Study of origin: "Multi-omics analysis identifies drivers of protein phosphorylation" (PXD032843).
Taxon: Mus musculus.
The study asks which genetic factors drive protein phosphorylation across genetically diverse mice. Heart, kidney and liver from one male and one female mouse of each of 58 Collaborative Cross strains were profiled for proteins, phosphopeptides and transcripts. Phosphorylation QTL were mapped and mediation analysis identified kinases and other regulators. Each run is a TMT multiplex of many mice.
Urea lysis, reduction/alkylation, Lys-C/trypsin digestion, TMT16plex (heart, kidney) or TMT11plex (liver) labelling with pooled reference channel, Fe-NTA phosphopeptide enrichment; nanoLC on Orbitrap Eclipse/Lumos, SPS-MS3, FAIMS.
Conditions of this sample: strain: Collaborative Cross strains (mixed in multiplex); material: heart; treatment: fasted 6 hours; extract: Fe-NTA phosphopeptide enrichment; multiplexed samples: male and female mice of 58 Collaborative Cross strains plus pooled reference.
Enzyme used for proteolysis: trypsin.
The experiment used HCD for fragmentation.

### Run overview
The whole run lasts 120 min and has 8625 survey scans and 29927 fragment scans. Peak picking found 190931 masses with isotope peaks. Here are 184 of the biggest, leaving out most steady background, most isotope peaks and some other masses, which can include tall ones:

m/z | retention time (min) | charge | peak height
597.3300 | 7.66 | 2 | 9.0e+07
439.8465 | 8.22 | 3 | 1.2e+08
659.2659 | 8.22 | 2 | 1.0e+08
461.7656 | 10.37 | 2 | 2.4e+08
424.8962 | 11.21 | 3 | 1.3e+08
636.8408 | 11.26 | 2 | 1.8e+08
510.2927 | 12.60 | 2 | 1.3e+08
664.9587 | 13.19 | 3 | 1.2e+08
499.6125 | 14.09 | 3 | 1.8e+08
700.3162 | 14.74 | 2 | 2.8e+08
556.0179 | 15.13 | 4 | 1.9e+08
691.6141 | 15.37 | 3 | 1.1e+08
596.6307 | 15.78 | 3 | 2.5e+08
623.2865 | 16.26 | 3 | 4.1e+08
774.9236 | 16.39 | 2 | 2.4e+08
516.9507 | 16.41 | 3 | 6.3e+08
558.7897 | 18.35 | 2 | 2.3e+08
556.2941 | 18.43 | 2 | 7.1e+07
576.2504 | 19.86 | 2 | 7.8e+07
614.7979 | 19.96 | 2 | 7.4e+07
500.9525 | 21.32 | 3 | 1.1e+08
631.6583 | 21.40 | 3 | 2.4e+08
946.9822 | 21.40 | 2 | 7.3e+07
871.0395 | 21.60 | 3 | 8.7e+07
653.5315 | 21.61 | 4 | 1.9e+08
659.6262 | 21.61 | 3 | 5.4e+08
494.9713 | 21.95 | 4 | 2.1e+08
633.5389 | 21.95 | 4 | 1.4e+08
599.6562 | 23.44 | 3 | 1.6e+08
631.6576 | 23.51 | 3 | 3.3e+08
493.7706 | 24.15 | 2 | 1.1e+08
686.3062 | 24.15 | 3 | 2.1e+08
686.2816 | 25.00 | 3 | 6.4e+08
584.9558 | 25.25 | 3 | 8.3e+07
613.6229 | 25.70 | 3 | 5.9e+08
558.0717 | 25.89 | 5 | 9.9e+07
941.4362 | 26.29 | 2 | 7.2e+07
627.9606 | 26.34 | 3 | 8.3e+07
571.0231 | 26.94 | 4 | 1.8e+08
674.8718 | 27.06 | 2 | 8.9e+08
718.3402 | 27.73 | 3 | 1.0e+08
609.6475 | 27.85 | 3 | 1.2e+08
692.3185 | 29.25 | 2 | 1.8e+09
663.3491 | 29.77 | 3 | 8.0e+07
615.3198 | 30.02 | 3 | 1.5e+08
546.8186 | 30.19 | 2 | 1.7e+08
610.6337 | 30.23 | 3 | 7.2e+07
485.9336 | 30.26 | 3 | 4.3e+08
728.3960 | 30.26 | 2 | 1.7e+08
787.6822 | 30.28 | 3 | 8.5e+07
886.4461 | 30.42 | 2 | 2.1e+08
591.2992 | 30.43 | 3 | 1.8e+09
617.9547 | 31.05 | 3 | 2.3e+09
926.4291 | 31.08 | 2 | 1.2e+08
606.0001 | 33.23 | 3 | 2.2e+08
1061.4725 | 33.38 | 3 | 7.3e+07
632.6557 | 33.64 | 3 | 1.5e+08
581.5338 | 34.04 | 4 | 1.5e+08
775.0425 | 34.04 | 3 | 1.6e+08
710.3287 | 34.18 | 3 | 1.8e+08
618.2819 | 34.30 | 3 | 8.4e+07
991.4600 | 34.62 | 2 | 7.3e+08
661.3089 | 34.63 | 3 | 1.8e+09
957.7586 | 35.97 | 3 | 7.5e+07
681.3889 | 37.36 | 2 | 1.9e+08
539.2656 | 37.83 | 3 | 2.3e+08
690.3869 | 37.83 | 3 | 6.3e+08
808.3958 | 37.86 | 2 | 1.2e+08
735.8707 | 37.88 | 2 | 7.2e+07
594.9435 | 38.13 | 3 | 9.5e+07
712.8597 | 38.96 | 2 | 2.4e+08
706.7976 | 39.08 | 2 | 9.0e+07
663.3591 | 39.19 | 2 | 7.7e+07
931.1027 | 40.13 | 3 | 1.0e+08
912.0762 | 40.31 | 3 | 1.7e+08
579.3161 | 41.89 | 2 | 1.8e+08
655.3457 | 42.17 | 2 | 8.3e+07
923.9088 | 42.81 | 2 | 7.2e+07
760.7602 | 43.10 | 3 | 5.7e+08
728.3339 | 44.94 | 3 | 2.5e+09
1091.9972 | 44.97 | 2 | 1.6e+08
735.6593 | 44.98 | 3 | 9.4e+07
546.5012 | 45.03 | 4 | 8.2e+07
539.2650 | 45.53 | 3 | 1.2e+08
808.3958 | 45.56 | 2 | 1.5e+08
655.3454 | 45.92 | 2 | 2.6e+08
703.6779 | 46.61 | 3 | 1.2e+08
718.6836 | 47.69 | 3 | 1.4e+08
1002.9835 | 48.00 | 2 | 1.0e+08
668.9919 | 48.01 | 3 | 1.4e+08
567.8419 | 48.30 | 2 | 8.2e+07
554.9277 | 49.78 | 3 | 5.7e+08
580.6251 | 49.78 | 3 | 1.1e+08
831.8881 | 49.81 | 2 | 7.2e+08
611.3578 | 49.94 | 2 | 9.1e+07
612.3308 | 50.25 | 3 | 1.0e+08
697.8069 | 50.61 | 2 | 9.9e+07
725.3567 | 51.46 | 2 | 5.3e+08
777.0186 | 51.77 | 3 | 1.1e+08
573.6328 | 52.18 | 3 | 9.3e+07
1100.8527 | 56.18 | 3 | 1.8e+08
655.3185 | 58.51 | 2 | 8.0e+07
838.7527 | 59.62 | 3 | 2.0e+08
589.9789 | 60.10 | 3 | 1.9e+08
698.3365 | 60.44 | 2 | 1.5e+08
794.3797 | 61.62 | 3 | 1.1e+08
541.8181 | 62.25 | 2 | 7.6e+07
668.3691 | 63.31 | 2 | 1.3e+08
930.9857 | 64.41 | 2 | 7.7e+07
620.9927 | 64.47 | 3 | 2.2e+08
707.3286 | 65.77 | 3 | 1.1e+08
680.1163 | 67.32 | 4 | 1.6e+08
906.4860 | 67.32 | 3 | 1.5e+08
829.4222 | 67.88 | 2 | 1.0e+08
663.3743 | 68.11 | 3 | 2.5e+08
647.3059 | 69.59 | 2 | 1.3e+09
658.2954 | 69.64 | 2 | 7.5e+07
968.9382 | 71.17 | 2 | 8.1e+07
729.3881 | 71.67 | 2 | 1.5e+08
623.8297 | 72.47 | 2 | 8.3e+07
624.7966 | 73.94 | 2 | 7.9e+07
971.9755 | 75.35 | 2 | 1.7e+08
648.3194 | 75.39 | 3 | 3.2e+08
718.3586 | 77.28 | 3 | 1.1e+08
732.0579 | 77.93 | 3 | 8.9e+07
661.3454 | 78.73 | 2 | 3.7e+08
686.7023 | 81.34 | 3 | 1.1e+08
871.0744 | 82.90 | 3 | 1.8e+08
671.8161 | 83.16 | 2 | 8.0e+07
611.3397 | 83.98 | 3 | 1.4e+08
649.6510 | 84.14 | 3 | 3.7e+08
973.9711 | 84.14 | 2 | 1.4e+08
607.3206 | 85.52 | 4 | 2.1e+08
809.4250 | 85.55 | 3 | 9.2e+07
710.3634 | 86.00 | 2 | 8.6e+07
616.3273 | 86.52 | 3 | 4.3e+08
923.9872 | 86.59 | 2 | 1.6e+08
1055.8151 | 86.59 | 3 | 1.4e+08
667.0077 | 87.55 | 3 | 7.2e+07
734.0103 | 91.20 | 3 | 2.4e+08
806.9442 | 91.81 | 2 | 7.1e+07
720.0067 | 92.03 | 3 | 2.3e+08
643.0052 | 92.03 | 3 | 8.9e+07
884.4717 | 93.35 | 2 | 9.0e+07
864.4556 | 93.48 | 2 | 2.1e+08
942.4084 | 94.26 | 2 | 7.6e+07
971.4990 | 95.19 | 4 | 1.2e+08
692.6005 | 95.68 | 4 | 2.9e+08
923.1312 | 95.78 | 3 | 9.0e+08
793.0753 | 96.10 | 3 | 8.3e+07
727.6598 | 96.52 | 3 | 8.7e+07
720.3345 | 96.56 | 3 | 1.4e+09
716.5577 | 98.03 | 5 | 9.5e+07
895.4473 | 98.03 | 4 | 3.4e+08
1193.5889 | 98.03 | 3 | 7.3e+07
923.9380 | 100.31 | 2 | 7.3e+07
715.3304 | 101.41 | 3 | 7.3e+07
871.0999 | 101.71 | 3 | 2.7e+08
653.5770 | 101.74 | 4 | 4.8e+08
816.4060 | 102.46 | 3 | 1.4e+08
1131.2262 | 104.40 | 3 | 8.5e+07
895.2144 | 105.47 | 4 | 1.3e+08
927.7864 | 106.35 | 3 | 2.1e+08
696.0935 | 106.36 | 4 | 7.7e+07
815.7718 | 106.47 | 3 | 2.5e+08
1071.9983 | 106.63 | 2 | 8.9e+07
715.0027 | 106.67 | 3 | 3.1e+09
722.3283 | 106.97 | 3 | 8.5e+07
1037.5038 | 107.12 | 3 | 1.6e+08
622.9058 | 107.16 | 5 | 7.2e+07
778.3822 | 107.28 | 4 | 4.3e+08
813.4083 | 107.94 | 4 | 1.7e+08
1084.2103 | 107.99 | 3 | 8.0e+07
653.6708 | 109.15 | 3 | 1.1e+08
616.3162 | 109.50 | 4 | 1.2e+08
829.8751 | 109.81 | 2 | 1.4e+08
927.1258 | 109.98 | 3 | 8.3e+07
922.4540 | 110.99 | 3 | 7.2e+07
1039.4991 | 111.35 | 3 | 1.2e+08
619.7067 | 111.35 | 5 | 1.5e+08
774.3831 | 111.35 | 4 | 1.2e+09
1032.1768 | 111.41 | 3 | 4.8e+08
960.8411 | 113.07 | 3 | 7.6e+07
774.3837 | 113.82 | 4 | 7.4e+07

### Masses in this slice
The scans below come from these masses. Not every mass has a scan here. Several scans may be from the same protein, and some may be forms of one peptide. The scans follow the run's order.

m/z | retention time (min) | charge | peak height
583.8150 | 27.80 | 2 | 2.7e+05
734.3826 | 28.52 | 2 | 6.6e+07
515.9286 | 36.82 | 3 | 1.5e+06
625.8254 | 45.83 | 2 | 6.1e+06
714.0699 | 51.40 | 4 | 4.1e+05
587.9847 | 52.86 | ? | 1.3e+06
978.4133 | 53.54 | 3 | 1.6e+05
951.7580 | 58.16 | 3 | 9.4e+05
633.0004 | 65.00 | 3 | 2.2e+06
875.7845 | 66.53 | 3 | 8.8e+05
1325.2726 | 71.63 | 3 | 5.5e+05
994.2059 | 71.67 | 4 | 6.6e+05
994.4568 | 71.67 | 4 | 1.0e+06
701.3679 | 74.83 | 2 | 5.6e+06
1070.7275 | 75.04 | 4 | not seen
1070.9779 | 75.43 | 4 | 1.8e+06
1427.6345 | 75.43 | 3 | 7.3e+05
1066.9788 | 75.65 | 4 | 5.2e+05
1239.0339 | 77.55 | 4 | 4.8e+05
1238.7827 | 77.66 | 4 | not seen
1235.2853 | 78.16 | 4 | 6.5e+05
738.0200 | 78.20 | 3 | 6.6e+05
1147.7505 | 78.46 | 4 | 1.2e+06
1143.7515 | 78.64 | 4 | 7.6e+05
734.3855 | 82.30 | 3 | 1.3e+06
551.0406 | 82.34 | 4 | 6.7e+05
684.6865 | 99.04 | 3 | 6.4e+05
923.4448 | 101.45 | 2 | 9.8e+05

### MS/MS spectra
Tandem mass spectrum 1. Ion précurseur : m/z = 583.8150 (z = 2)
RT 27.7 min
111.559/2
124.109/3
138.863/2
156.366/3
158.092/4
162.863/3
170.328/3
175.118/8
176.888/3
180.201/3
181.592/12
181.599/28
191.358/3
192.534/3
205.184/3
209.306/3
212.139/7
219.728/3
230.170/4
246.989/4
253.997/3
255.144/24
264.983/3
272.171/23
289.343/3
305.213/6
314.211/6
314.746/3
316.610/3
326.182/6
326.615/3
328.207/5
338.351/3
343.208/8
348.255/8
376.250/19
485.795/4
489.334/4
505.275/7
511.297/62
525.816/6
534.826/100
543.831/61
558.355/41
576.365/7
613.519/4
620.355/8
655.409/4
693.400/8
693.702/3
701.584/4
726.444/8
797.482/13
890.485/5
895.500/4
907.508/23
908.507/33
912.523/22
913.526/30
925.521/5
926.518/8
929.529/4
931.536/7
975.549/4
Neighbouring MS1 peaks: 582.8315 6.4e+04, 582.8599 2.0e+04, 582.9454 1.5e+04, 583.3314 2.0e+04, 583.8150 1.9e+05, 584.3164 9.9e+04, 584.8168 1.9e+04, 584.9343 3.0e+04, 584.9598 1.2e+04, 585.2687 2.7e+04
Explained peaks:
- y1-NH3, 158.092
- y1, 175.118
- y2-NH3, 255.144
- y2, 272.171
- cleaved tag, 305.213
- y3-NH3, 326.182
- y3, 343.208
- a1, 348.255
- b1, 376.250
- b2, 489.334
- y5, 511.297
- parent-H3PO4²⁺, 534.826
- b3-H3PO4, 558.355
- b4-H3PO4, 655.409
- y7-H3PO4, 693.400
- b5-H3PO4, 726.444
- b6-H3PO4, 797.482
Plausible peptides:
#1 (+304.21)-ALS(+79.97)PAAPR, probability 0.99
Source protein: GAS2-like protein 1 (Gas2l1, Q8JZP9)

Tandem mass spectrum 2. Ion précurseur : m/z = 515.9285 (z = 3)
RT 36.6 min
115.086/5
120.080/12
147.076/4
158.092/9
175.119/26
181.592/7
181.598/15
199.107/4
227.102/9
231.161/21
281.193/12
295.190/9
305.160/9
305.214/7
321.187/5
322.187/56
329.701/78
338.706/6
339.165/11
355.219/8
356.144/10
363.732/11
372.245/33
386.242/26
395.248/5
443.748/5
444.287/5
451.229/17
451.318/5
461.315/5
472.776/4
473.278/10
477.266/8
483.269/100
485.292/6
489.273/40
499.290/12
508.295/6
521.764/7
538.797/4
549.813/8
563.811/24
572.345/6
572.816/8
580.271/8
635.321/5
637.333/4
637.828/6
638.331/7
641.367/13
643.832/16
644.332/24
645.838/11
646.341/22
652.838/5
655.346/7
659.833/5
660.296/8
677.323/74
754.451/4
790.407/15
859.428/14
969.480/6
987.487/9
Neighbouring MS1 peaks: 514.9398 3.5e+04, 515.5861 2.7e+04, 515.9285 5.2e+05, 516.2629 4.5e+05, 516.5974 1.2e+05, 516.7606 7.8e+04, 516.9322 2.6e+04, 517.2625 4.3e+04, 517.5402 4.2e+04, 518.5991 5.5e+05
Explained peaks:
- immonium F, 120.080
- y1-NH3, 158.092
- y1, 175.119
- PE-CO internal, 199.107
- PE internal, 227.102
- b1²⁺, 231.161
- b2²⁺, 295.190
- y2-NH3, 305.160
- cleaved tag, 305.214
- y2, 322.187
- b3-H3PO4²⁺, 329.701
- y5²⁺, 339.165
- PEE internal, 356.144
- b4-H3PO4²⁺, 386.242
- y3, 451.229
- b1, 461.315
- parent-H3PO4³⁺, 483.269
- b6-H3PO4²⁺, 499.290
- b7-H3PO4²⁺, 563.811
- b2-NH3, 572.345
- y4, 580.271
- y5-NH3, 660.296
- y5, 677.323
- y6, 790.407
- y7-H3PO4, 859.428
- y8-H3PO4, 987.487
Plausible peptides:
#1 (+304.21)-RQS(+79.97)IPEEFR, probability 0.99
Source protein: Glutamate receptor interacting protein 2 (Grip2, G3XA20)

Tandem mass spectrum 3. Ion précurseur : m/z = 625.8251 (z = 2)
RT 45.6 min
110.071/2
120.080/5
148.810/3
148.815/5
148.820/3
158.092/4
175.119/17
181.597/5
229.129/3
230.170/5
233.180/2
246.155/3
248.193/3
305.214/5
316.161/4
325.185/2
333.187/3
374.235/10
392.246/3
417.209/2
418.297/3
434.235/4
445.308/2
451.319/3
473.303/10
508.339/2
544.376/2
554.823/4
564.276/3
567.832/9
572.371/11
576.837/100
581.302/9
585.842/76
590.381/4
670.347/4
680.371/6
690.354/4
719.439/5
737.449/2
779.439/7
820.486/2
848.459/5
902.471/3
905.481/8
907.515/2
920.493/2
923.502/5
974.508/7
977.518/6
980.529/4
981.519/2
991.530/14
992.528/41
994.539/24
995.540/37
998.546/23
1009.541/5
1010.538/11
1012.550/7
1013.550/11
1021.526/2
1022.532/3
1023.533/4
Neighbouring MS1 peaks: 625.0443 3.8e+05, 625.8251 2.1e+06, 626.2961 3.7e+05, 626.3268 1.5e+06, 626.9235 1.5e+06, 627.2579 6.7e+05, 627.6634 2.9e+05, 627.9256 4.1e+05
Explained peaks:
- immonium F, 120.080
- y1-NH3, 158.092
- y1, 175.119
- y2-NH3, 229.129
- y2, 246.155
- cleaved tag, 305.214
- y3-NH3, 316.161
- y3, 333.187
- y4-NH3, 417.209
- y4, 434.235
- b2-H3PO4, 473.303
- y5-NH3, 564.276
- b3-H3PO4, 572.371
- parent-H3PO4²⁺, 576.837
- y5, 581.302
- b3, 670.347
- y6, 680.371
- b4-H3PO4, 719.439
- y7, 779.439
- b5-H3PO4, 820.486
- b6-H3PO4, 907.515
Plausible peptides:
#1 (+304.21)-S(+79.97)VVFTSAR, probability 0.99
Source protein: Carbonic anhydrase 14 (Ca14, Q9WVT6)

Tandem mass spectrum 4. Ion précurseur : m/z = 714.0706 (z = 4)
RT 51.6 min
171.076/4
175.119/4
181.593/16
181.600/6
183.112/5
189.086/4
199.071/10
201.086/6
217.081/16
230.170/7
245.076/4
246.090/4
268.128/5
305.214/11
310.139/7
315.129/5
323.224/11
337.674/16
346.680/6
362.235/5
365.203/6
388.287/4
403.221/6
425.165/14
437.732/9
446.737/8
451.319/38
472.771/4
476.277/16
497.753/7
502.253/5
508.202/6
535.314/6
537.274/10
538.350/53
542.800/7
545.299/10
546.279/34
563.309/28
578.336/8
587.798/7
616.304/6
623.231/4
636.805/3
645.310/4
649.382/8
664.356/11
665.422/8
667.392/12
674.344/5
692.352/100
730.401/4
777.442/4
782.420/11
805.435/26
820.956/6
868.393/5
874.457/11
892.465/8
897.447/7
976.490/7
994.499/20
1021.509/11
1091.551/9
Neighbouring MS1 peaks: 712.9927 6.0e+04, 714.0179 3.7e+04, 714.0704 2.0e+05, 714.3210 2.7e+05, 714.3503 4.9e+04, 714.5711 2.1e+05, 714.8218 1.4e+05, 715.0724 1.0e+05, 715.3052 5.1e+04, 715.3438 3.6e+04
Explained peaks:
- SE-CO internal, 189.086
- SE-H2O internal, 199.071
- EA internal, 201.086
- SE internal, 217.081
- DE internal, 245.076
- NM internal, 246.090
- cleaved tag, 305.214
- PPD internal, 310.139
- AEN internal, 315.129
- b1, 362.235
- PPDD internal, 425.165
- y1, 451.319
- b2, 476.277
- y6²⁺, 497.753
- a3, 535.314
- y7-H2O²⁺, 537.274
- y2, 538.350
- b3-H2O, 545.299
- y7²⁺, 546.279
- b3, 563.309
- y8-H3PO4²⁺, 587.798
- y9-H3PO4²⁺, 645.310
- y3-H2O, 649.382
- a4, 664.356
- y3, 667.392
- b4-H2O, 674.344
- b4, 692.352
- a5, 777.442
- y4, 782.420
- b5, 805.435
- b6-H2O, 874.457
- b6, 892.465
- y5, 897.447
- y6-H2O, 976.490
- y6, 994.499
- b7, 1021.509
- y7, 1091.551
Plausible peptides:
#1 (+304.21)-GNSELSEAENMDT(+79.97)PPDDESK(+304.21), probability 0.99
Source protein: Interleukin enhancer-binding factor 3 (Ilf3, Q9Z1X4)

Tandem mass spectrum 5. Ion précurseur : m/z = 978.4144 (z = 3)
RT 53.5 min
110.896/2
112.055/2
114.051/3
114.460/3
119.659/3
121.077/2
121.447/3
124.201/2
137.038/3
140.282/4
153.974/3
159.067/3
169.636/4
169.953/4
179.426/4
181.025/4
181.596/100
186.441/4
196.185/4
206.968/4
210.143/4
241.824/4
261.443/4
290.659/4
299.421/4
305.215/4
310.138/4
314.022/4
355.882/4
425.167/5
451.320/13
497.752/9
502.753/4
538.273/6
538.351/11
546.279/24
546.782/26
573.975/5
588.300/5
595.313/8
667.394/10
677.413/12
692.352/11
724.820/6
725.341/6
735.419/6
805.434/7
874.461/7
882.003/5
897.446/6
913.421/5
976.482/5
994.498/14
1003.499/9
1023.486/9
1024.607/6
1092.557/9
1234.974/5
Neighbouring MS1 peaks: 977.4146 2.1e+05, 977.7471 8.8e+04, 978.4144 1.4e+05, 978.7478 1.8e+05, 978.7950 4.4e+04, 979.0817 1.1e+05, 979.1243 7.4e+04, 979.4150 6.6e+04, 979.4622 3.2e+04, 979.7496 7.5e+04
Compared with scan 4, this peptide measures about 79.97 Da heavier. Recurring here: scan 4's b5, y1, y2, y3, y5, y6, y6²⁺ and y7²⁺.
Explained peaks:
- cleaved tag, 305.215
- PPD internal, 310.138
- PPDD internal, 425.167
- y1, 451.320
- y6²⁺, 497.752
- y2, 538.351
- y7²⁺, 546.279
- y7²⁺ 13C, 546.782
- y3, 667.394
- b4, 692.352
- b5, 805.434
- b6-H3PO4, 874.461
- y5, 897.446
- y6-H2O, 976.482
- y6, 994.498
- b7-H3PO4, 1003.499
Plausible peptides:
#1 (+304.21)-GNSELS(+79.97)EAENMDT(+79.97)PPDDESK(+304.21), probability 0.99
Source protein: Interleukin enhancer-binding factor 3 (Ilf3, Q9Z1X4)

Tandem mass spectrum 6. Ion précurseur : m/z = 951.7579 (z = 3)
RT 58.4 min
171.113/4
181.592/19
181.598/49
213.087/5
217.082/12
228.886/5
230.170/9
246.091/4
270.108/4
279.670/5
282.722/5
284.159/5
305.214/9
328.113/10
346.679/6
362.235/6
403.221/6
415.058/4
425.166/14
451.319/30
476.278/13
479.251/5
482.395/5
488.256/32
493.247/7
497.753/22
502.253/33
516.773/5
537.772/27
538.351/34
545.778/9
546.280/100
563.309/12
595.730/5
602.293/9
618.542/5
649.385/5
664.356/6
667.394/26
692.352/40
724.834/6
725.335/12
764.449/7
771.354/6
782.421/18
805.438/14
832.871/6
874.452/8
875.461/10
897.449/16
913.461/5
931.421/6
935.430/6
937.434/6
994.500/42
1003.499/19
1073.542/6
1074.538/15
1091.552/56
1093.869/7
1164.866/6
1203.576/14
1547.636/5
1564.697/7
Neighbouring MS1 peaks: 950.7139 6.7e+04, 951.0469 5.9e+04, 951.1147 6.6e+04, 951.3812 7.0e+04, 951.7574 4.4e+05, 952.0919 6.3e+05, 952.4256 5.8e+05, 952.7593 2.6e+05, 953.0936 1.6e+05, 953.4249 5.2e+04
The same neutral mass as scan 4, at another charge, but 7 min later. A modification may sit on another residue here, which would move the fragments between the two sites. Recurring here: that scan's y2, y3, y4, y5, y6, y6²⁺, y7 and y7²⁺.
Explained peaks:
- PD internal, 213.087
- SE internal, 217.082
- NM internal, 246.091
- cleaved tag, 305.214
- PDD internal, 328.113
- b1, 362.235
- PPDD internal, 425.166
- y1, 451.319
- b2, 476.278
- y6²⁺, 497.753
- y2, 538.351
- y7²⁺, 546.280
- b3, 563.309
- y3-H2O, 649.385
- a4, 664.356
- y3, 667.394
- b4, 692.352
- y4, 782.421
- b5, 805.438
- y12-NH3²⁺, 832.871
- b6-H3PO4, 874.452
- y5, 897.449
- y6, 994.500
- b7-H3PO4, 1003.499
- y7-H2O, 1073.542
- b8-H3PO4, 1074.538
- y7, 1091.552
- b9-H3PO4, 1203.576
Plausible peptides:
#1 (+304.21)-GNSELS(+79.97)EAENMDTPPDDESK(+304.21), probability 0.99
Source protein: Interleukin enhancer-binding factor 3 (Ilf3, Q9Z1X4)

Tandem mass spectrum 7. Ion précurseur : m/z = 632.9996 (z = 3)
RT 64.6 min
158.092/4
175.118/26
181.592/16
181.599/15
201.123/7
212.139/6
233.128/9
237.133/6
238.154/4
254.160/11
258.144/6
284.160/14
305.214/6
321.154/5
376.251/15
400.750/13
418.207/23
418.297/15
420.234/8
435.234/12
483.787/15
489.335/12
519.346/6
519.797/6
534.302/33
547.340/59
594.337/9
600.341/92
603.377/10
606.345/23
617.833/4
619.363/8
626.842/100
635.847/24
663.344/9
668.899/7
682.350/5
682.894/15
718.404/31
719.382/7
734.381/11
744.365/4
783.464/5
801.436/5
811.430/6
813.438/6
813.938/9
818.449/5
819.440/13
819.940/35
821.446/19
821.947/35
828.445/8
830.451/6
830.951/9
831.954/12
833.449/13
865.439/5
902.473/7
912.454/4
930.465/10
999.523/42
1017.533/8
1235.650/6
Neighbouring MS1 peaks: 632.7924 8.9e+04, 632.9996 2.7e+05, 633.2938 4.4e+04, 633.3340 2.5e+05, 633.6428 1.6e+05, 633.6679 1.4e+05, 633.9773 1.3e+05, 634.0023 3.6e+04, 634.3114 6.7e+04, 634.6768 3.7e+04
Explained peaks:
- y1-NH3, 158.092
- y1, 175.118
- PR internal, 254.160
- cleaved tag, 305.214
- y2-NH3, 321.154
- b4²⁺, 400.750
- y3-NH3, 418.207
- b1, 418.297
- y3, 435.234
- b6-H3PO4²⁺, 483.787
- a2, 519.346
- y4, 534.302
- b2, 547.340
- parent-H3PO4³⁺, 600.341
- b8²⁺, 617.833
- y11-H3PO4²⁺, 626.842
- y5, 663.344
- b9²⁺, 682.350
- b10-H3PO4²⁺, 682.894
- y6, 734.381
- b4-NH3, 783.464
- y7, 833.449
- y8-H3PO4, 902.473
- y9-H3PO4, 999.523
Plausible peptides:
#1 (+304.21)-LEPRPS(+79.97)VAEVPYR, probability 0.99
Source protein: Septin-9 (Septin9, Q80UG5)

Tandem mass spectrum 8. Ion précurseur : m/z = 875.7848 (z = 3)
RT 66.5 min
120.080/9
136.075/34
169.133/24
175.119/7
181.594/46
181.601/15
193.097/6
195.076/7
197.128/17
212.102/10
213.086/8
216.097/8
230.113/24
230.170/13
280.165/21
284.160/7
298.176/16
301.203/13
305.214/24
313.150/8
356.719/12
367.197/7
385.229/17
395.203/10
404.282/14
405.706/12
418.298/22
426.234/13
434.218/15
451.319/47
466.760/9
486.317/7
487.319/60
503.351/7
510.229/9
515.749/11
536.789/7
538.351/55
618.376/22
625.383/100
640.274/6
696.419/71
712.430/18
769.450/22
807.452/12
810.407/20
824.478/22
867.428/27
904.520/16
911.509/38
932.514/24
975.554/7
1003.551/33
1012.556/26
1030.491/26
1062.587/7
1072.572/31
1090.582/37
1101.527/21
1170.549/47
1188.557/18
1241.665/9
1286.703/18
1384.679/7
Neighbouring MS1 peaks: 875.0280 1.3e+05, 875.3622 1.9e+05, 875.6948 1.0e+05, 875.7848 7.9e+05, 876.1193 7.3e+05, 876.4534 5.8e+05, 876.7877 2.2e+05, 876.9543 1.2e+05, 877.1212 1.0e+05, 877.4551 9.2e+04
Explained peaks:
- immonium Y, 136.075
- PV-CO internal, 169.133
- PV internal, 197.128
- TQ-H2O internal, 212.102
- SQ internal, 216.097
- TQ internal, 230.113
- PVT-H2O internal, 280.165
- SPV internal, 284.160
- PVT internal, 298.176
- cleaved tag, 305.214
- b1, 418.298
- PVTQ internal, 426.234
- y1, 451.319
- b2-H3PO4, 487.319
- y2, 538.351
- y3, 625.383
- y4, 696.419
- b4-H3PO4, 712.430
- b5-H3PO4, 769.450
- y5-NH3, 807.452
- b4, 810.407
- y5, 824.478
- b5, 867.428
- y6, 911.509
- b6-H3PO4, 932.514
- b7-H3PO4, 1003.551
- y7, 1012.556
- b6, 1030.491
- b8-H3PO4, 1090.582
- b7, 1101.527
- b8-H2O, 1170.549
- b8, 1188.557
- y9, 1241.665
- b10-H3PO4, 1286.703
- b10, 1384.679
Plausible peptides:
#1 (+304.21)-LS(+79.97)PQGYASPVTQTSQASSK(+304.21), probability 0.99
Source protein: Transcription factor GATA-4 (Gata4, Q08369)

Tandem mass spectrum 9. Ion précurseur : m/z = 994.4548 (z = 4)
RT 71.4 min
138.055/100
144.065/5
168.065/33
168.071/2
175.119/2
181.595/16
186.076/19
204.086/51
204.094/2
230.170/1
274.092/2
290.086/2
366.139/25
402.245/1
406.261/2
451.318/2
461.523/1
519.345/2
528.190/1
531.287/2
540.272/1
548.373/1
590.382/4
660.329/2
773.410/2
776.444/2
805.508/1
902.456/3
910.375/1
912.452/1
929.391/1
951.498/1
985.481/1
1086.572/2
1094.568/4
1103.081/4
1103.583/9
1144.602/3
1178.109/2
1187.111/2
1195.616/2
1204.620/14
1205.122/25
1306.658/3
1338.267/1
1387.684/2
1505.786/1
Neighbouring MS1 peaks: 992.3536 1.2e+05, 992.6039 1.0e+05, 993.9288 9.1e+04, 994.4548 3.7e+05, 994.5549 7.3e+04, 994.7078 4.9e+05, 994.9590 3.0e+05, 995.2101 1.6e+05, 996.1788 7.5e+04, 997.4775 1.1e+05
Explained peaks:
- HexNAc fragment, 138.055
- HexNAc fragment, 144.065
- HexNAc-2H2O, 168.065
- y1, 175.119
- HexNAc-H2O, 186.076
- HexNAc, 204.086
- HexHexNAc, 366.139
- y3, 402.245
- b1, 406.261
- b2, 519.345
- Hex2HexNAc, 528.190
- y4, 531.287
- b3, 590.382
- y5, 660.329
- y6, 773.410
- b5, 776.444
- y7, 902.456
- y9, 1086.572
- Y0²⁺, 1103.081
- Y0²⁺ 13C, 1103.583
- Y1²⁺, 1204.620
- Y1²⁺ 13C, 1205.122
Plausible peptides:
#1 (+304.21)-TLAGENQTALEIEELNR plus an N-glycan near 1769 Da; its composition is open, taking the precursor as the M+1 isotope peak, probability 0.90
Source protein: Laminin subunit gamma-1 (Lamc1, P02468)

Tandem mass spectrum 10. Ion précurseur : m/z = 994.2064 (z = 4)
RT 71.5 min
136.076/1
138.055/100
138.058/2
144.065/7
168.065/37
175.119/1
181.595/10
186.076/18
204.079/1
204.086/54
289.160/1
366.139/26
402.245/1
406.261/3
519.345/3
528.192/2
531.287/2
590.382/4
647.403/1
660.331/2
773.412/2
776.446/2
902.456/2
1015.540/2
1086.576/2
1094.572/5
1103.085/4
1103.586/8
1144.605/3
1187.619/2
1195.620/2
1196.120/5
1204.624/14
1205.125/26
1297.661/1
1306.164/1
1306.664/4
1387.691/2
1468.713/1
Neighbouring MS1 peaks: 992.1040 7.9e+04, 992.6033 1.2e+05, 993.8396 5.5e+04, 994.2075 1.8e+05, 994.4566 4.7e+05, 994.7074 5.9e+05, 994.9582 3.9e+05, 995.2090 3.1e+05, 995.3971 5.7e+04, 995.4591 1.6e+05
Explained peaks:
- HexNAc fragment, 138.055
- HexNAc fragment, 144.065
- HexNAc-2H2O, 168.065
- y1, 175.119
- HexNAc-H2O, 186.076
- HexNAc, 204.086
- y2, 289.160
- HexHexNAc, 366.139
- y3, 402.245
- b1, 406.261
- b2, 519.345
- Hex2HexNAc, 528.192
- y4, 531.287
- b3, 590.382
- b4, 647.403
- y5, 660.331
- y6, 773.412
- b5, 776.446
- y7, 902.456
- y8, 1015.540
- y9, 1086.576
- Y0²⁺, 1103.085
- Y0²⁺ 13C, 1103.586
- y10, 1187.619
- Y1²⁺, 1204.624
- Y1²⁺ 13C, 1205.125
- y11-H2O, 1297.661
- Y2²⁺, 1306.164
- Y2²⁺ 13C, 1306.664
Plausible peptides:
#1 (+304.21)-TLAGENQTALEIEELNR plus an N-glycan near 1769 Da; its composition is open, probability 0.90
Source protein: Laminin subunit gamma-1 (Lamc1, P02468)

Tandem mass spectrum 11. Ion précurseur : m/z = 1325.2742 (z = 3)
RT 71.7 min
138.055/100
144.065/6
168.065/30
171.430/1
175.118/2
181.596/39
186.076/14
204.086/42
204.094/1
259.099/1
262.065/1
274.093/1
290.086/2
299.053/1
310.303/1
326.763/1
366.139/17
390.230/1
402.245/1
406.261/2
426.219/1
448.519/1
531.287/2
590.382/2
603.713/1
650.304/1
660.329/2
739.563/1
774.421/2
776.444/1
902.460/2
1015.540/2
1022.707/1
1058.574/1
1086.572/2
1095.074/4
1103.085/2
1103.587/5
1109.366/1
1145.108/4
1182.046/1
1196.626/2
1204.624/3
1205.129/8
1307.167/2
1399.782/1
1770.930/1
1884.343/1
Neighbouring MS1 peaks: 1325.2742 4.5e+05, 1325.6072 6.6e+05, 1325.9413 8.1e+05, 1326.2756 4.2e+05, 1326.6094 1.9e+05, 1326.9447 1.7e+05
Explained peaks:
- HexNAc fragment, 138.055
- HexNAc fragment, 144.065
- HexNAc-2H2O, 168.065
- y1, 175.118
- HexNAc-H2O, 186.076
- HexNAc, 204.086
- HexHexNAc, 366.139
- y3, 402.245
- b1, 406.261
- y4, 531.287
- b3, 590.382
- y5, 660.329
- b5, 776.444
- y7, 902.460
- y8, 1015.540
- y9, 1086.572
- Y0²⁺, 1103.085
- Y1²⁺, 1204.624
- Y1²⁺ 13C, 1205.129
Plausible peptides:
#1 (+304.21)-TLAGENQTALEIEELNR, glycosylated (about 1769 Da of glycan, composition uncertain), probability 0.90
Source protein: Laminin subunit gamma-1 (Lamc1, P02468)

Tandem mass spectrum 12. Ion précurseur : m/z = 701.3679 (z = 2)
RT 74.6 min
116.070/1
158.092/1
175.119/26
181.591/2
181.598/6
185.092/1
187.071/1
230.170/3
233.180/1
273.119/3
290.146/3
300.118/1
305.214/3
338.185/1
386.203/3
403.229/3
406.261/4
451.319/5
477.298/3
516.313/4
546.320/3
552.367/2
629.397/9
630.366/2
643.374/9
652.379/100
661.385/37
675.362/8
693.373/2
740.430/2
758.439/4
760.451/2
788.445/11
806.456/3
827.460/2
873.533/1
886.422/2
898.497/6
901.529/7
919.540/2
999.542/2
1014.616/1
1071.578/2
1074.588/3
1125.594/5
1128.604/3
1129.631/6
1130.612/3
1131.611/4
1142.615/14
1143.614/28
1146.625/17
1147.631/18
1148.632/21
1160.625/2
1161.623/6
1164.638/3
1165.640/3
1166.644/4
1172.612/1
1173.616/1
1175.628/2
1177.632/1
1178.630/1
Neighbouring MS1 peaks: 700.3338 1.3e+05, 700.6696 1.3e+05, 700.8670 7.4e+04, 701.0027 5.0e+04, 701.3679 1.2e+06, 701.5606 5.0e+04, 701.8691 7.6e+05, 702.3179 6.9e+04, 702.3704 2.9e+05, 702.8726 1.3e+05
Explained peaks:
- y1-NH3, 158.092
- y1, 175.119
- y2-NH3, 273.119
- y2, 290.146
- cleaved tag, 305.214
- y3-NH3, 386.203
- y3, 403.229
- b1, 406.261
- b2, 477.298
- y4, 516.313
- b3-H3PO4, 546.320
- y5, 629.397
- parent-H3PO4²⁺, 652.379
- b4-H3PO4, 675.362
- y6-H2O, 740.430
- y6, 758.439
- b5-H3PO4, 788.445
- y7-H3PO4, 827.460
- b5, 886.422
- y8-H3PO4, 898.497
- b6-H3PO4, 901.529
- b7-H3PO4, 1014.616
- b8-H3PO4, 1129.631
Plausible peptides:
#1 (+304.21)-TAS(+79.97)ELLLDR, probability 0.99
Source protein: Piezo-type mechanosensitive ion channel component 1 (Piezo1, E2JF22)

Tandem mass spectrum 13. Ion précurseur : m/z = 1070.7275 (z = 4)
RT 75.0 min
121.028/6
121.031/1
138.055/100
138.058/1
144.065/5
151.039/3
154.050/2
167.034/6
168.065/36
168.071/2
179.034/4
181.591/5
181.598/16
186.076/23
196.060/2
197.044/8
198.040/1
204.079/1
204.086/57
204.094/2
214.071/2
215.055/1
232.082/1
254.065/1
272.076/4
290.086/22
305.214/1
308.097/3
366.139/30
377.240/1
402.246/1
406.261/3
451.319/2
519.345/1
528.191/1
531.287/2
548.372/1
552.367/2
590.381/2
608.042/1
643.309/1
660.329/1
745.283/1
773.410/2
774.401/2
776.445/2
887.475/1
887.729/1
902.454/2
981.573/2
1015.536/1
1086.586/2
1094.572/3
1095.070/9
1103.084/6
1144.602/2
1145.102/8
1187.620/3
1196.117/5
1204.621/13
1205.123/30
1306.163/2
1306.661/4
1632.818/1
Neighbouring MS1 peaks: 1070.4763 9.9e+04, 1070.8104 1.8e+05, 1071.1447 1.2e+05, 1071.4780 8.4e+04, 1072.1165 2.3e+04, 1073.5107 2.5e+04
Explained peaks:
- HexNAc fragment, 138.055
- HexNAc fragment, 144.065
- HexNAc-2H2O, 168.065
- HexNAc-H2O, 186.076
- HexNAc, 204.086
- NeuGc-H2O, 290.086
- cleaved tag, 305.214
- NeuGc, 308.097
- HexHexNAc, 366.139
- y3, 402.246
- b1, 406.261
- b2, 519.345
- Hex2HexNAc, 528.191
- y4, 531.287
- b3, 590.381
- y5, 660.329
- y6, 773.410
- b5, 776.445
- y7, 902.454
- y8, 1015.536
- Y0²⁺, 1103.084
- y10, 1187.620
- Y1²⁺, 1204.621
- Y1²⁺ 13C, 1205.123
- Y2²⁺, 1306.163
- Y2²⁺ 13C, 1306.661
Plausible peptides:
#1 (+304.21)-TLAGEN(+2074.71)QTALEIEELNR, probability 0.90
Source protein: Laminin subunit gamma-1 (Lamc1, P02468)

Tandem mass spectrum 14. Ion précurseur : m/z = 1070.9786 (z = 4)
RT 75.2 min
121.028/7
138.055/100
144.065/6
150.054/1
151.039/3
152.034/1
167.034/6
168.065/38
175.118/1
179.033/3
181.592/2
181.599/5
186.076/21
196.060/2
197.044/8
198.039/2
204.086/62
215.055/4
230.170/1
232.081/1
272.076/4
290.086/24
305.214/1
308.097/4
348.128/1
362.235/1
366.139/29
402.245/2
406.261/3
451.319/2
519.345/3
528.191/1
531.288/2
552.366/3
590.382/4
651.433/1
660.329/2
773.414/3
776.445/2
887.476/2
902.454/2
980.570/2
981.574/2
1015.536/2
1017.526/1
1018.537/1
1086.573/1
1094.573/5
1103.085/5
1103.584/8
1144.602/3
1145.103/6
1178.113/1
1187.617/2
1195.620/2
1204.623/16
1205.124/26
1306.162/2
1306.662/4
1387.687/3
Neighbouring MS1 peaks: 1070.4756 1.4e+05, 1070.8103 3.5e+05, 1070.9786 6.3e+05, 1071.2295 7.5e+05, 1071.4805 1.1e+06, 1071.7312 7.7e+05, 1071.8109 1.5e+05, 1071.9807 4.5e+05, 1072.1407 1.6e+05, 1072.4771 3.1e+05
Explained peaks:
- HexNAc fragment, 138.055
- HexNAc fragment, 144.065
- HexNAc-2H2O, 168.065
- y1, 175.118
- HexNAc-H2O, 186.076
- HexNAc, 204.086
- NeuGc-H2O, 290.086
- cleaved tag, 305.214
- NeuGc, 308.097
- HexHexNAc, 366.139
- y3, 402.245
- b1, 406.261
- b2, 519.345
- Hex2HexNAc, 528.191
- y4, 531.288
- b3, 590.382
- y5, 660.329
- y6, 773.414
- b5, 776.445
- y7, 902.454
- y8, 1015.536
- b7, 1018.537
- y9, 1086.573
- Y0²⁺, 1103.085
- Y0²⁺ 13C, 1103.584
- y10, 1187.617
- Y1²⁺, 1204.623
- Y1²⁺ 13C, 1205.124
- Y2²⁺, 1306.162
- Y2²⁺ 13C, 1306.662
Plausible peptides:
#1 (+304.21)-TLAGEN(+2074.71)QTALEIEELNR selected as M+1, probability 0.90
Source protein: Laminin subunit gamma-1 (Lamc1, P02468)

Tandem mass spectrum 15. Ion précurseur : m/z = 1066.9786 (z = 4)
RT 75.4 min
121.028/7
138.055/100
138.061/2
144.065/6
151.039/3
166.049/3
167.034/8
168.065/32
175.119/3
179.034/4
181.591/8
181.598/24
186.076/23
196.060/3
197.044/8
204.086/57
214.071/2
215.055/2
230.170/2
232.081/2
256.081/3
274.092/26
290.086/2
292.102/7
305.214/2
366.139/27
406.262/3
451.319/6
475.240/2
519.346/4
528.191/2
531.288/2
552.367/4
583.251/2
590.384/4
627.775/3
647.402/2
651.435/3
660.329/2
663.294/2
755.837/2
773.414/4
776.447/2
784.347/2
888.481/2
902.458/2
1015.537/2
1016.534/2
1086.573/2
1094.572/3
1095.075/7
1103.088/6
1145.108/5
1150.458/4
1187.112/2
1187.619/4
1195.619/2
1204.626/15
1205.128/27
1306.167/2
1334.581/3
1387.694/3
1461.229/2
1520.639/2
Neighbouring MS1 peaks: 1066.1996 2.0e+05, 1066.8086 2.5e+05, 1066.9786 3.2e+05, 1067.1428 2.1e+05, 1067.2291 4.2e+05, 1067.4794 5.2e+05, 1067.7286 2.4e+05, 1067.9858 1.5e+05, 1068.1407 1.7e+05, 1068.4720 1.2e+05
Explained peaks:
- HexNAc fragment, 138.055
- HexNAc fragment, 144.065
- HexNAc-2H2O, 168.065
- y1, 175.119
- HexNAc-H2O, 186.076
- HexNAc, 204.086
- NeuAc-H2O, 274.092
- NeuGc-H2O, 290.086
- NeuAc, 292.102
- cleaved tag, 305.214
- HexHexNAc, 366.139
- b1, 406.262
- b2, 519.346
- Hex2HexNAc, 528.191
- y4, 531.288
- b3, 590.384
- b4, 647.402
- y5, 660.329
- y6, 773.414
- b5, 776.447
- y7, 902.458
- y8, 1015.537
- y8 13C, 1016.534
- y9, 1086.573
- Y0²⁺, 1103.088
- y10, 1187.619
- Y1²⁺, 1204.626
- Y1²⁺ 13C, 1205.128
- Y2²⁺, 1306.167
Plausible peptides:
#1 (+304.21)-TLAGEN(+2058.71)QTALEIEELNR selected as M+1, probability 0.90
Source protein: Laminin subunit gamma-1 (Lamc1, P02468)

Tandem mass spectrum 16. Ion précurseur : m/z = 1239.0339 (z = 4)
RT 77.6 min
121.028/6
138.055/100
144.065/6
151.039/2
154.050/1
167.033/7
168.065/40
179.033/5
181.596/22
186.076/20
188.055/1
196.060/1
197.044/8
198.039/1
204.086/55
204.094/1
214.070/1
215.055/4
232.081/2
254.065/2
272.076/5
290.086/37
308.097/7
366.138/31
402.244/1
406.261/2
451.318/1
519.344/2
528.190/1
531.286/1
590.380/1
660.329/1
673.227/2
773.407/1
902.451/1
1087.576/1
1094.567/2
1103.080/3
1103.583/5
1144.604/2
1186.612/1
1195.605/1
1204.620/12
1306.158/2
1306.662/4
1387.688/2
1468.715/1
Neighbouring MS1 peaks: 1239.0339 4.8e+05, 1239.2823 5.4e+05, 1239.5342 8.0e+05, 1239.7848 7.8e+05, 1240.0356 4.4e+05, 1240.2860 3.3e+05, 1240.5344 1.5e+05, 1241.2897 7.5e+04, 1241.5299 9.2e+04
Explained peaks:
- HexNAc fragment, 138.055
- HexNAc fragment, 144.065
- HexNAc-2H2O, 168.065
- HexNAc-H2O, 186.076
- HexNAc, 204.086
- NeuGc-H2O, 290.086
- NeuGc, 308.097
- HexHexNAc, 366.138
- y3, 402.244
- b1, 406.261
- b2, 519.344
- Hex2HexNAc, 528.190
- y4, 531.286
- b3, 590.380
- y5, 660.329
- y6, 773.407
- y7, 902.451
- Y0²⁺, 1103.080
- Y0²⁺ 13C, 1103.583
- Y1²⁺, 1204.620
- Y2²⁺, 1306.158
- Y2²⁺ 13C, 1306.662
Plausible peptides:
#1 (+304.21)-TLAGEN(+2746.93)QTALEIEELNR selected as M+1, probability 0.90
Source protein: Laminin subunit gamma-1 (Lamc1, P02468)

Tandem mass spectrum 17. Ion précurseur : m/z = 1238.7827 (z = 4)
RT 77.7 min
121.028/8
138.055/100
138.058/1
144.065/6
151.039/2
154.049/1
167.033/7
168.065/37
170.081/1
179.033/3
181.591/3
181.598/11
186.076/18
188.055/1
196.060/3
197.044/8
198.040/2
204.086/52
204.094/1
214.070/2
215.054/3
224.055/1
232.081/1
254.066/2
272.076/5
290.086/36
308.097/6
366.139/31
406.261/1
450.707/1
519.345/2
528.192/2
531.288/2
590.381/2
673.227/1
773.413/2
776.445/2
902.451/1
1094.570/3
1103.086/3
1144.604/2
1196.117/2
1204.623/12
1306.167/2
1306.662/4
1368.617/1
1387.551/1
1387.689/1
Explained peaks:
- HexNAc fragment, 138.055
- HexNAc fragment, 144.065
- HexNAc-2H2O, 168.065
- HexNAc-H2O, 186.076
- HexNAc, 204.086
- NeuGc-H2O, 290.086
- NeuGc, 308.097
- HexHexNAc, 366.139
- b1, 406.261
- b2, 519.345
- Hex2HexNAc, 528.192
- y4, 531.288
- b3, 590.381
- y6, 773.413
- b5, 776.445
- y7, 902.451
- Y0²⁺, 1103.086
- Y1²⁺, 1204.623
- Y2²⁺, 1306.167
- Y2²⁺ 13C, 1306.662
Plausible peptides:
#1 (+304.21)-TLAGEN(+2746.93)QTALEIEELNR, probability 0.90
Source protein: Laminin subunit gamma-1 (Lamc1, P02468)

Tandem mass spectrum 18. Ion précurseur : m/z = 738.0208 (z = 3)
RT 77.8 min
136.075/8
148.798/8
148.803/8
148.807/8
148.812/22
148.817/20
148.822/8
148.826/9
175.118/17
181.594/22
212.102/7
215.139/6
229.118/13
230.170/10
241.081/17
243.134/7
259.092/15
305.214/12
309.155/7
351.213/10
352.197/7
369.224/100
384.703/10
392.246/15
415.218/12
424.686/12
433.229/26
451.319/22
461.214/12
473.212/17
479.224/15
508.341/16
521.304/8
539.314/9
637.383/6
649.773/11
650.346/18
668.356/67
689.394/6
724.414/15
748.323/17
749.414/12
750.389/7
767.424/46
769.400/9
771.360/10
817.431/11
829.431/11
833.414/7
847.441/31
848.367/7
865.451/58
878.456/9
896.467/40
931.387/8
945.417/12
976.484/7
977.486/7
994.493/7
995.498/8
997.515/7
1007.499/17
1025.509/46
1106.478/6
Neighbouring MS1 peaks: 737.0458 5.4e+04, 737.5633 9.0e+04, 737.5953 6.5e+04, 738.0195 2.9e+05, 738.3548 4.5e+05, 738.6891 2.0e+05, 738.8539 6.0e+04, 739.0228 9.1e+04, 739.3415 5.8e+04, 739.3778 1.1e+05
Explained peaks:
- y1, 175.118
- PN internal, 212.102
- EI-CO internal, 215.139
- EV internal, 229.118
- EE-H2O internal, 241.081
- EI internal, 243.134
- EE internal, 259.092
- cleaved tag, 305.214
- PPN internal, 309.155
- y3-H2O, 351.213
- y3-NH3, 352.197
- y3, 369.224
- b1, 392.246
- y7²⁺, 424.686
- y8²⁺, 473.212
- b2-H2O, 521.304
- b2, 539.314
- b3-H2O, 650.346
- b3, 668.356
- b4-H2O, 749.414
- y7-H3PO4, 750.389
- b4, 767.424
- y8-H3PO4, 847.441
- y7, 848.367
- b5-H2O, 878.456
- b5, 896.467
- y8, 945.417
- y9-H3PO4, 976.484
- y9-H3PO4 13C, 977.486
- a6, 997.515
- b6-H2O, 1007.499
- b6, 1025.509
Plausible peptides:
#1 (+304.21)-SFEVEEIEPPNST(+79.97)PPR, probability 0.65
#2 (+304.21)-SFEVEEIEPPNS(+79.97)TPPR, probability 0.35
Source protein: Septin-9 (Septin9, Q80UG5)

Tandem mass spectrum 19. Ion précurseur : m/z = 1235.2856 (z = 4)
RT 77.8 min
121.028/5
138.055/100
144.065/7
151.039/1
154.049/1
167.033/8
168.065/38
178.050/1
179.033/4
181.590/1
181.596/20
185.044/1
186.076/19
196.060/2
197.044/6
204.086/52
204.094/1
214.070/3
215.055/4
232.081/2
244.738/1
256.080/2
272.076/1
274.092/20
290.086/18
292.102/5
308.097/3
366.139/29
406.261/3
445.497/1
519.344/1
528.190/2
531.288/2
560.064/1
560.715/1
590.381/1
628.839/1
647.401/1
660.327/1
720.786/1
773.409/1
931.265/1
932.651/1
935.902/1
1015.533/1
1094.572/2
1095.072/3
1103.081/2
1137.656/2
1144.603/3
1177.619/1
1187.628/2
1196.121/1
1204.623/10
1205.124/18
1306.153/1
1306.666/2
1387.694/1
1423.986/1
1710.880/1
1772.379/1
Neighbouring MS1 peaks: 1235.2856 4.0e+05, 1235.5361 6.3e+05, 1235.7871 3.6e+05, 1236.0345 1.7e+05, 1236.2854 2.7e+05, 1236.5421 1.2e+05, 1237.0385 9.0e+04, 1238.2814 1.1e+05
Explained peaks:
- HexNAc fragment, 138.055
- HexNAc fragment, 144.065
- HexNAc-2H2O, 168.065
- HexNAc-H2O, 186.076
- HexNAc, 204.086
- NeuAc-H2O, 274.092
- NeuGc-H2O, 290.086
- NeuAc, 292.102
- NeuGc, 308.097
- HexHexNAc, 366.139
- b1, 406.261
- b2, 519.344
- Hex2HexNAc, 528.190
- y4, 531.288
- b3, 590.381
- b4, 647.401
- y5, 660.327
- y6, 773.409
- y8, 1015.533
- Y0²⁺, 1103.081
- y10, 1187.628
- Y1²⁺, 1204.623
- Y1²⁺ 13C, 1205.124
- Y2²⁺, 1306.153
Plausible peptides:
#1 (+304.21)-TLAGEN(+2730.94)QTALEIEELNR selected as M+2, probability 0.90
Source protein: Laminin subunit gamma-1 (Lamc1, P02468)

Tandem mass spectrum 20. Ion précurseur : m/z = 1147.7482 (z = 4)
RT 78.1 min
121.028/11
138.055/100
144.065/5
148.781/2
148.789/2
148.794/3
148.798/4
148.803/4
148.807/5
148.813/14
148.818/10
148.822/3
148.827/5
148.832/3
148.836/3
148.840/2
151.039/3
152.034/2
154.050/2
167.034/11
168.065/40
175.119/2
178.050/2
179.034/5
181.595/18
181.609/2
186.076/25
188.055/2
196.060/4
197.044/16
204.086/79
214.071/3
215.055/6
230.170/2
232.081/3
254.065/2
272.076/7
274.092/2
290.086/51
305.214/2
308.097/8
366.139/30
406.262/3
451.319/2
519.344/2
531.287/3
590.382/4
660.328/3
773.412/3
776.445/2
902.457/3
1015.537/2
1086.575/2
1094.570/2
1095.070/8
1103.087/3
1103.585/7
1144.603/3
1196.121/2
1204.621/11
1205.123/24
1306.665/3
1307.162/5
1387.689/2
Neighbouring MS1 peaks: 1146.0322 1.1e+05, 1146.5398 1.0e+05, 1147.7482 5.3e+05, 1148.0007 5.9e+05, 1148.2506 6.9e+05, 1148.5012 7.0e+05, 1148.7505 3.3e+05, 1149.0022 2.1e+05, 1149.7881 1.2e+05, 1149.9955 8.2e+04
Explained peaks:
- HexNAc fragment, 138.055
- HexNAc fragment, 144.065
- HexNAc-2H2O, 168.065
- y1, 175.119
- HexNAc-H2O, 186.076
- HexNAc, 204.086
- NeuGc-H2O, 290.086
- cleaved tag, 305.214
- NeuGc, 308.097
- HexHexNAc, 366.139
- b1, 406.262
- b2, 519.344
- y4, 531.287
- b3, 590.382
- y5, 660.328
- y6, 773.412
- b5, 776.445
- y7, 902.457
- y8, 1015.537
- y9, 1086.575
- Y0²⁺, 1103.087
- Y0²⁺ 13C, 1103.585
- Y1²⁺, 1204.621
- Y1²⁺ 13C, 1205.123
Plausible peptides:
#1 (+304.21)-TLAGENQTALEIEELNR carrying about 2383 Da of N-glycan of unsettled composition, probability 0.90
Source protein: Laminin subunit gamma-1 (Lamc1, P02468)

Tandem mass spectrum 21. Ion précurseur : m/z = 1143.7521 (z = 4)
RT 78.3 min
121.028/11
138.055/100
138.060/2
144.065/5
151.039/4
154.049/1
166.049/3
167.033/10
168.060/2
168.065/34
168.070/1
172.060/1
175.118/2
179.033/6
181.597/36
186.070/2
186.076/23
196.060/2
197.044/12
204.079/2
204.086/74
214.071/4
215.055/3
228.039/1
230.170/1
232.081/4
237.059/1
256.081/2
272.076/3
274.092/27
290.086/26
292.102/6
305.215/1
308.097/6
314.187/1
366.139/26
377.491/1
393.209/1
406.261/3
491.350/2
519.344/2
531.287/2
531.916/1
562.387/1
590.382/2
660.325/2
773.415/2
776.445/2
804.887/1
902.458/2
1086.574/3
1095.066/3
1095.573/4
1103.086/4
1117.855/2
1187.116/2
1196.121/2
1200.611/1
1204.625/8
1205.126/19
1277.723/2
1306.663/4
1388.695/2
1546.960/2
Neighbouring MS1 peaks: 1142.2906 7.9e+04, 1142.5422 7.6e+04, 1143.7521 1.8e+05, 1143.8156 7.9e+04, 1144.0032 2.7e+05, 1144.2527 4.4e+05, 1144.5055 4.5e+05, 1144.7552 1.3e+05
Explained peaks:
- HexNAc fragment, 138.055
- HexNAc fragment, 144.065
- HexNAc-2H2O, 168.065
- y1, 175.118
- HexNAc-H2O, 186.076
- HexNAc, 204.086
- NeuAc-H2O, 274.092
- NeuAc, 292.102
- cleaved tag, 305.215
- HexHexNAc, 366.139
- b1, 406.261
- a2, 491.350
- b2, 519.344
- y4, 531.287
- a3, 562.387
- b3, 590.382
- y5, 660.325
- y6, 773.415
- b5, 776.445
- y7, 902.458
- y9, 1086.574
- Y0²⁺, 1103.086
- Y1²⁺, 1204.625
- Y1²⁺ 13C, 1205.126
Plausible peptides:
#1 (+304.21)-TLAGENQTALEIEELNR, glycosylated (about 2367 Da of glycan, composition uncertain), probability 0.90
Source protein: Laminin subunit gamma-1 (Lamc1, P02468)

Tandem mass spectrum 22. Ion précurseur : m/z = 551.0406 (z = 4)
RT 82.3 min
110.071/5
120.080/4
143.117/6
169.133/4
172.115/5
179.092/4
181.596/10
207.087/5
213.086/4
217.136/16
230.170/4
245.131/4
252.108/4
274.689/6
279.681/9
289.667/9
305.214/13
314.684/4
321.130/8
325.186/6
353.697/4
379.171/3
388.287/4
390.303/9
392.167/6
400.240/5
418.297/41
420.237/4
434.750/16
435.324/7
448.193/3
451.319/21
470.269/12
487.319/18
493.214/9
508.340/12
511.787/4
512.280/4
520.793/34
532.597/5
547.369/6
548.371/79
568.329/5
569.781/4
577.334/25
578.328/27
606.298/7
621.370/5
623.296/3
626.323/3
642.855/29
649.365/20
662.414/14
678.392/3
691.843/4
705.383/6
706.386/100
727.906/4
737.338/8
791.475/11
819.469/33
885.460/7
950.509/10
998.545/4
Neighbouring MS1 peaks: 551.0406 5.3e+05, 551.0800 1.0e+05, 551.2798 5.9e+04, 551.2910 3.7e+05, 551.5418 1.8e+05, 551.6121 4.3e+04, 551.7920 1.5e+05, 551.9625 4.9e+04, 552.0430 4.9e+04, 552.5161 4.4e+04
Explained peaks:
- immonium H, 110.071
- IM-CO internal, 217.136
- IM internal, 245.131
- HN internal, 252.108
- y2²⁺, 274.689
- cleaved tag, 305.214
- a1, 390.303
- y4²⁺, 400.240
- b1, 418.297
- y5-H3PO4²⁺, 434.750
- y1, 451.319
- y6-H3PO4²⁺, 470.269
- y7-H3PO4²⁺, 520.793
- y2, 548.371
- y7²⁺, 569.781
- y8-H3PO4²⁺, 577.334
- b2, 578.328
- a3, 621.370
- y8²⁺, 626.323
- y9-H3PO4²⁺, 642.855
- b3, 649.365
- y3, 662.414
- a4, 678.392
- y9²⁺, 691.843
- b4, 706.386
- y11-H3PO4²⁺, 727.906
- a5, 791.475
- b5, 819.469
- b6, 950.509
Plausible peptides:
#1 (+304.21)-LC(+57.02)AGIMITAS(+79.97)HNPK(+304.21), probability 0.98
Source protein: Phosphopentomutase (Pgm2, Q7TSV4)

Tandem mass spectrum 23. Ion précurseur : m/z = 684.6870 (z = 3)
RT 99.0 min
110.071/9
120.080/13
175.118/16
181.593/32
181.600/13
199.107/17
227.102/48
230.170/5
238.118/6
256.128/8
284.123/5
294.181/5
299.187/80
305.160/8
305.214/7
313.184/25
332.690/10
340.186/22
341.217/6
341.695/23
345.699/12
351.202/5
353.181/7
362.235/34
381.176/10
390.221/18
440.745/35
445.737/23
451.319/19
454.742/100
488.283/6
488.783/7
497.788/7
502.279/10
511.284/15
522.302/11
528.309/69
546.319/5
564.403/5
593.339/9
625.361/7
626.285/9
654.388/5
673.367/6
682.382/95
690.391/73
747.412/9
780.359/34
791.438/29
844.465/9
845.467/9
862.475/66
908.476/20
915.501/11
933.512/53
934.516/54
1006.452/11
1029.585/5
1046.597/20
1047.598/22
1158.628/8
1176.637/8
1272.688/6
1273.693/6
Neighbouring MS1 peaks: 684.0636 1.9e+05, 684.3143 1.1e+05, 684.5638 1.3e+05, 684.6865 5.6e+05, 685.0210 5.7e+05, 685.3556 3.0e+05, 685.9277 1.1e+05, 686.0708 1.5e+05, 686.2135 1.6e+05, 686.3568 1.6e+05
Explained peaks:
- immonium F, 120.080
- y1, 175.118
- TP internal, 199.107
- PE internal, 227.102
- PAS-H2O internal, 238.118
- PAS internal, 256.128
- GPE internal, 284.123
- y2-NH3, 305.160
- cleaved tag, 305.214
- PEL internal, 340.186
- y6²⁺, 345.699
- b1, 362.235
- PGPE internal, 381.176
- y4, 522.302
- b3-H3PO4, 528.309
- y5, 593.339
- b4-H3PO4, 625.361
- b3, 626.285
- y6-NH3, 673.367
- b5-H3PO4, 682.382
- y6, 690.391
- b5, 780.359
- y7, 791.438
- y8-H2O, 844.465
- y8-H2O 13C, 845.467
- y8, 862.475
- b7-H3PO4, 908.476
- y9-H2O, 915.501
- y9, 933.512
- y9 13C, 934.516
- b7, 1006.452
- y10, 1046.597
- y10 13C, 1047.598
- y12, 1272.688
- y12 13C, 1273.693
Plausible peptides:
#1 (+304.21)-GPS(+79.97)PGPELAATPASIFR, probability 0.99
Source protein: GAS2-like protein 1 (Gas2l1, Q8JZP9)

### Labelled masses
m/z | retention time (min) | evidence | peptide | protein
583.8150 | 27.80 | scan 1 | (+304.21)-ALS(+79.97)PAAPR | Gas2l1
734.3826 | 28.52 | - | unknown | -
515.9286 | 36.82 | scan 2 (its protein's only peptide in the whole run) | (+304.21)-RQS(+79.97)IPEEFR | Grip2 (rests on one peptide)
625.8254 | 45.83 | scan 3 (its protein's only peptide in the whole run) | (+304.21)-S(+79.97)VVFTSAR | Ca14 (rests on one peptide)
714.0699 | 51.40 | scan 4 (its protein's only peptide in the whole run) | (+304.21)-GNSELSEAENMDT(+79.97)PPDDESK(+304.21) | Ilf3 (rests on one peptide)
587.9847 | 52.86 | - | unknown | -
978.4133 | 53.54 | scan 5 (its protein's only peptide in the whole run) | (+304.21)-GNSELS(+79.97)EAENMDT(+79.97)PPDDESK(+304.21) | Ilf3 (rests on one peptide)
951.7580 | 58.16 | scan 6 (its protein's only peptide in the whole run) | (+304.21)-GNSELS(+79.97)EAENMDTPPDDESK(+304.21) | Ilf3 (rests on one peptide)
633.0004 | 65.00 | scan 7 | (+304.21)-LEPRPS(+79.97)VAEVPYR | Septin9
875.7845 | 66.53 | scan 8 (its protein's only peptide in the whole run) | (+304.21)-LS(+79.97)PQGYASPVTQTSQASSK(+304.21) | Gata4 (rests on one peptide)
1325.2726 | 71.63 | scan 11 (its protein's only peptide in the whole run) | (+304.21)-TLAGENQTALEIEELNR with an N-glycan of about 1769 Da, composition not settled | Lamc1 (rests on one peptide)
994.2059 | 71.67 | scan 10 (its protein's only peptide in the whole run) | (+304.21)-TLAGENQTALEIEELNR with an N-glycan of about 1769 Da, composition not settled | Lamc1 (rests on one peptide)
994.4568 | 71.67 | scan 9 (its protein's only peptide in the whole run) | (+304.21)-TLAGENQTALEIEELNR, glycosylated (about 1769 Da of glycan, composition uncertain), taking the precursor as the M+1 isotope peak | Lamc1 (rests on one peptide)
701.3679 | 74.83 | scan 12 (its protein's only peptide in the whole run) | (+304.21)-TAS(+79.97)ELLLDR | Piezo1 (rests on one peptide)
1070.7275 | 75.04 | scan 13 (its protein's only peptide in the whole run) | (+304.21)-TLAGEN(+2074.71)QTALEIEELNR | Lamc1 (rests on one peptide)
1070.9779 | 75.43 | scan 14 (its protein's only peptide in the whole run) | (+304.21)-TLAGEN(+2074.71)QTALEIEELNR selected as M+1 | Lamc1 (rests on one peptide)
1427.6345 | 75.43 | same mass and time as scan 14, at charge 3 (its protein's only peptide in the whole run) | (+304.21)-TLAGEN(+2074.71)QTALEIEELNR selected as M+1 | Lamc1 (rests on one peptide)
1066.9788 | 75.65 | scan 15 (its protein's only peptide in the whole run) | (+304.21)-TLAGEN(+2058.71)QTALEIEELNR selected as M+1 | Lamc1 (rests on one peptide)
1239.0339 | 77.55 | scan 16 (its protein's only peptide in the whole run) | (+304.21)-TLAGEN(+2746.93)QTALEIEELNR selected as M+1 | Lamc1 (rests on one peptide)
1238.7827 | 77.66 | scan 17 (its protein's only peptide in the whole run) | (+304.21)-TLAGEN(+2746.93)QTALEIEELNR | Lamc1 (rests on one peptide)
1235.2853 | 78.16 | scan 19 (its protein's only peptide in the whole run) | (+304.21)-TLAGEN(+2730.94)QTALEIEELNR selected as M+2 | Lamc1 (rests on one peptide)
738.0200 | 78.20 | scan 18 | (+304.21)-SFEVEEIEPPNST(+79.97)PPR (site uncertain) | Septin9
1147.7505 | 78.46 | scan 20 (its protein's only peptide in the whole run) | (+304.21)-TLAGENQTALEIEELNR with an N-glycan of about 2383 Da, composition not settled | Lamc1 (rests on one peptide)
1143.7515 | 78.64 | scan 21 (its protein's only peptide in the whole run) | (+304.21)-TLAGENQTALEIEELNR with an N-glycan of about 2367 Da, composition not settled | Lamc1 (rests on one peptide)
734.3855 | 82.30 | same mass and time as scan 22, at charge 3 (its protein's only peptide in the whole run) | (+304.21)-LC(+57.02)AGIMITAS(+79.97)HNPK(+304.21) | Pgm2 (rests on one peptide)
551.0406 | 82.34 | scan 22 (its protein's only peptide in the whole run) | (+304.21)-LC(+57.02)AGIMITAS(+79.97)HNPK(+304.21) | Pgm2 (rests on one peptide)
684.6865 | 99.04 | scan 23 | (+304.21)-GPS(+79.97)PGPELAATPASIFR | Gas2l1
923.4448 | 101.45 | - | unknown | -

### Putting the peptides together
- Scans 1 and 23: 2 peptides of GAS2-like protein 1 (Gas2l1, Q8JZP9). These scans cover residues 480-487 and 491-507 of its 678 residues.
- Scans 7 and 18: 2 peptides of Septin-9 (Septin9, Q80UG5). These scans cover residues 30-45 and 223-235 of its 583 residues.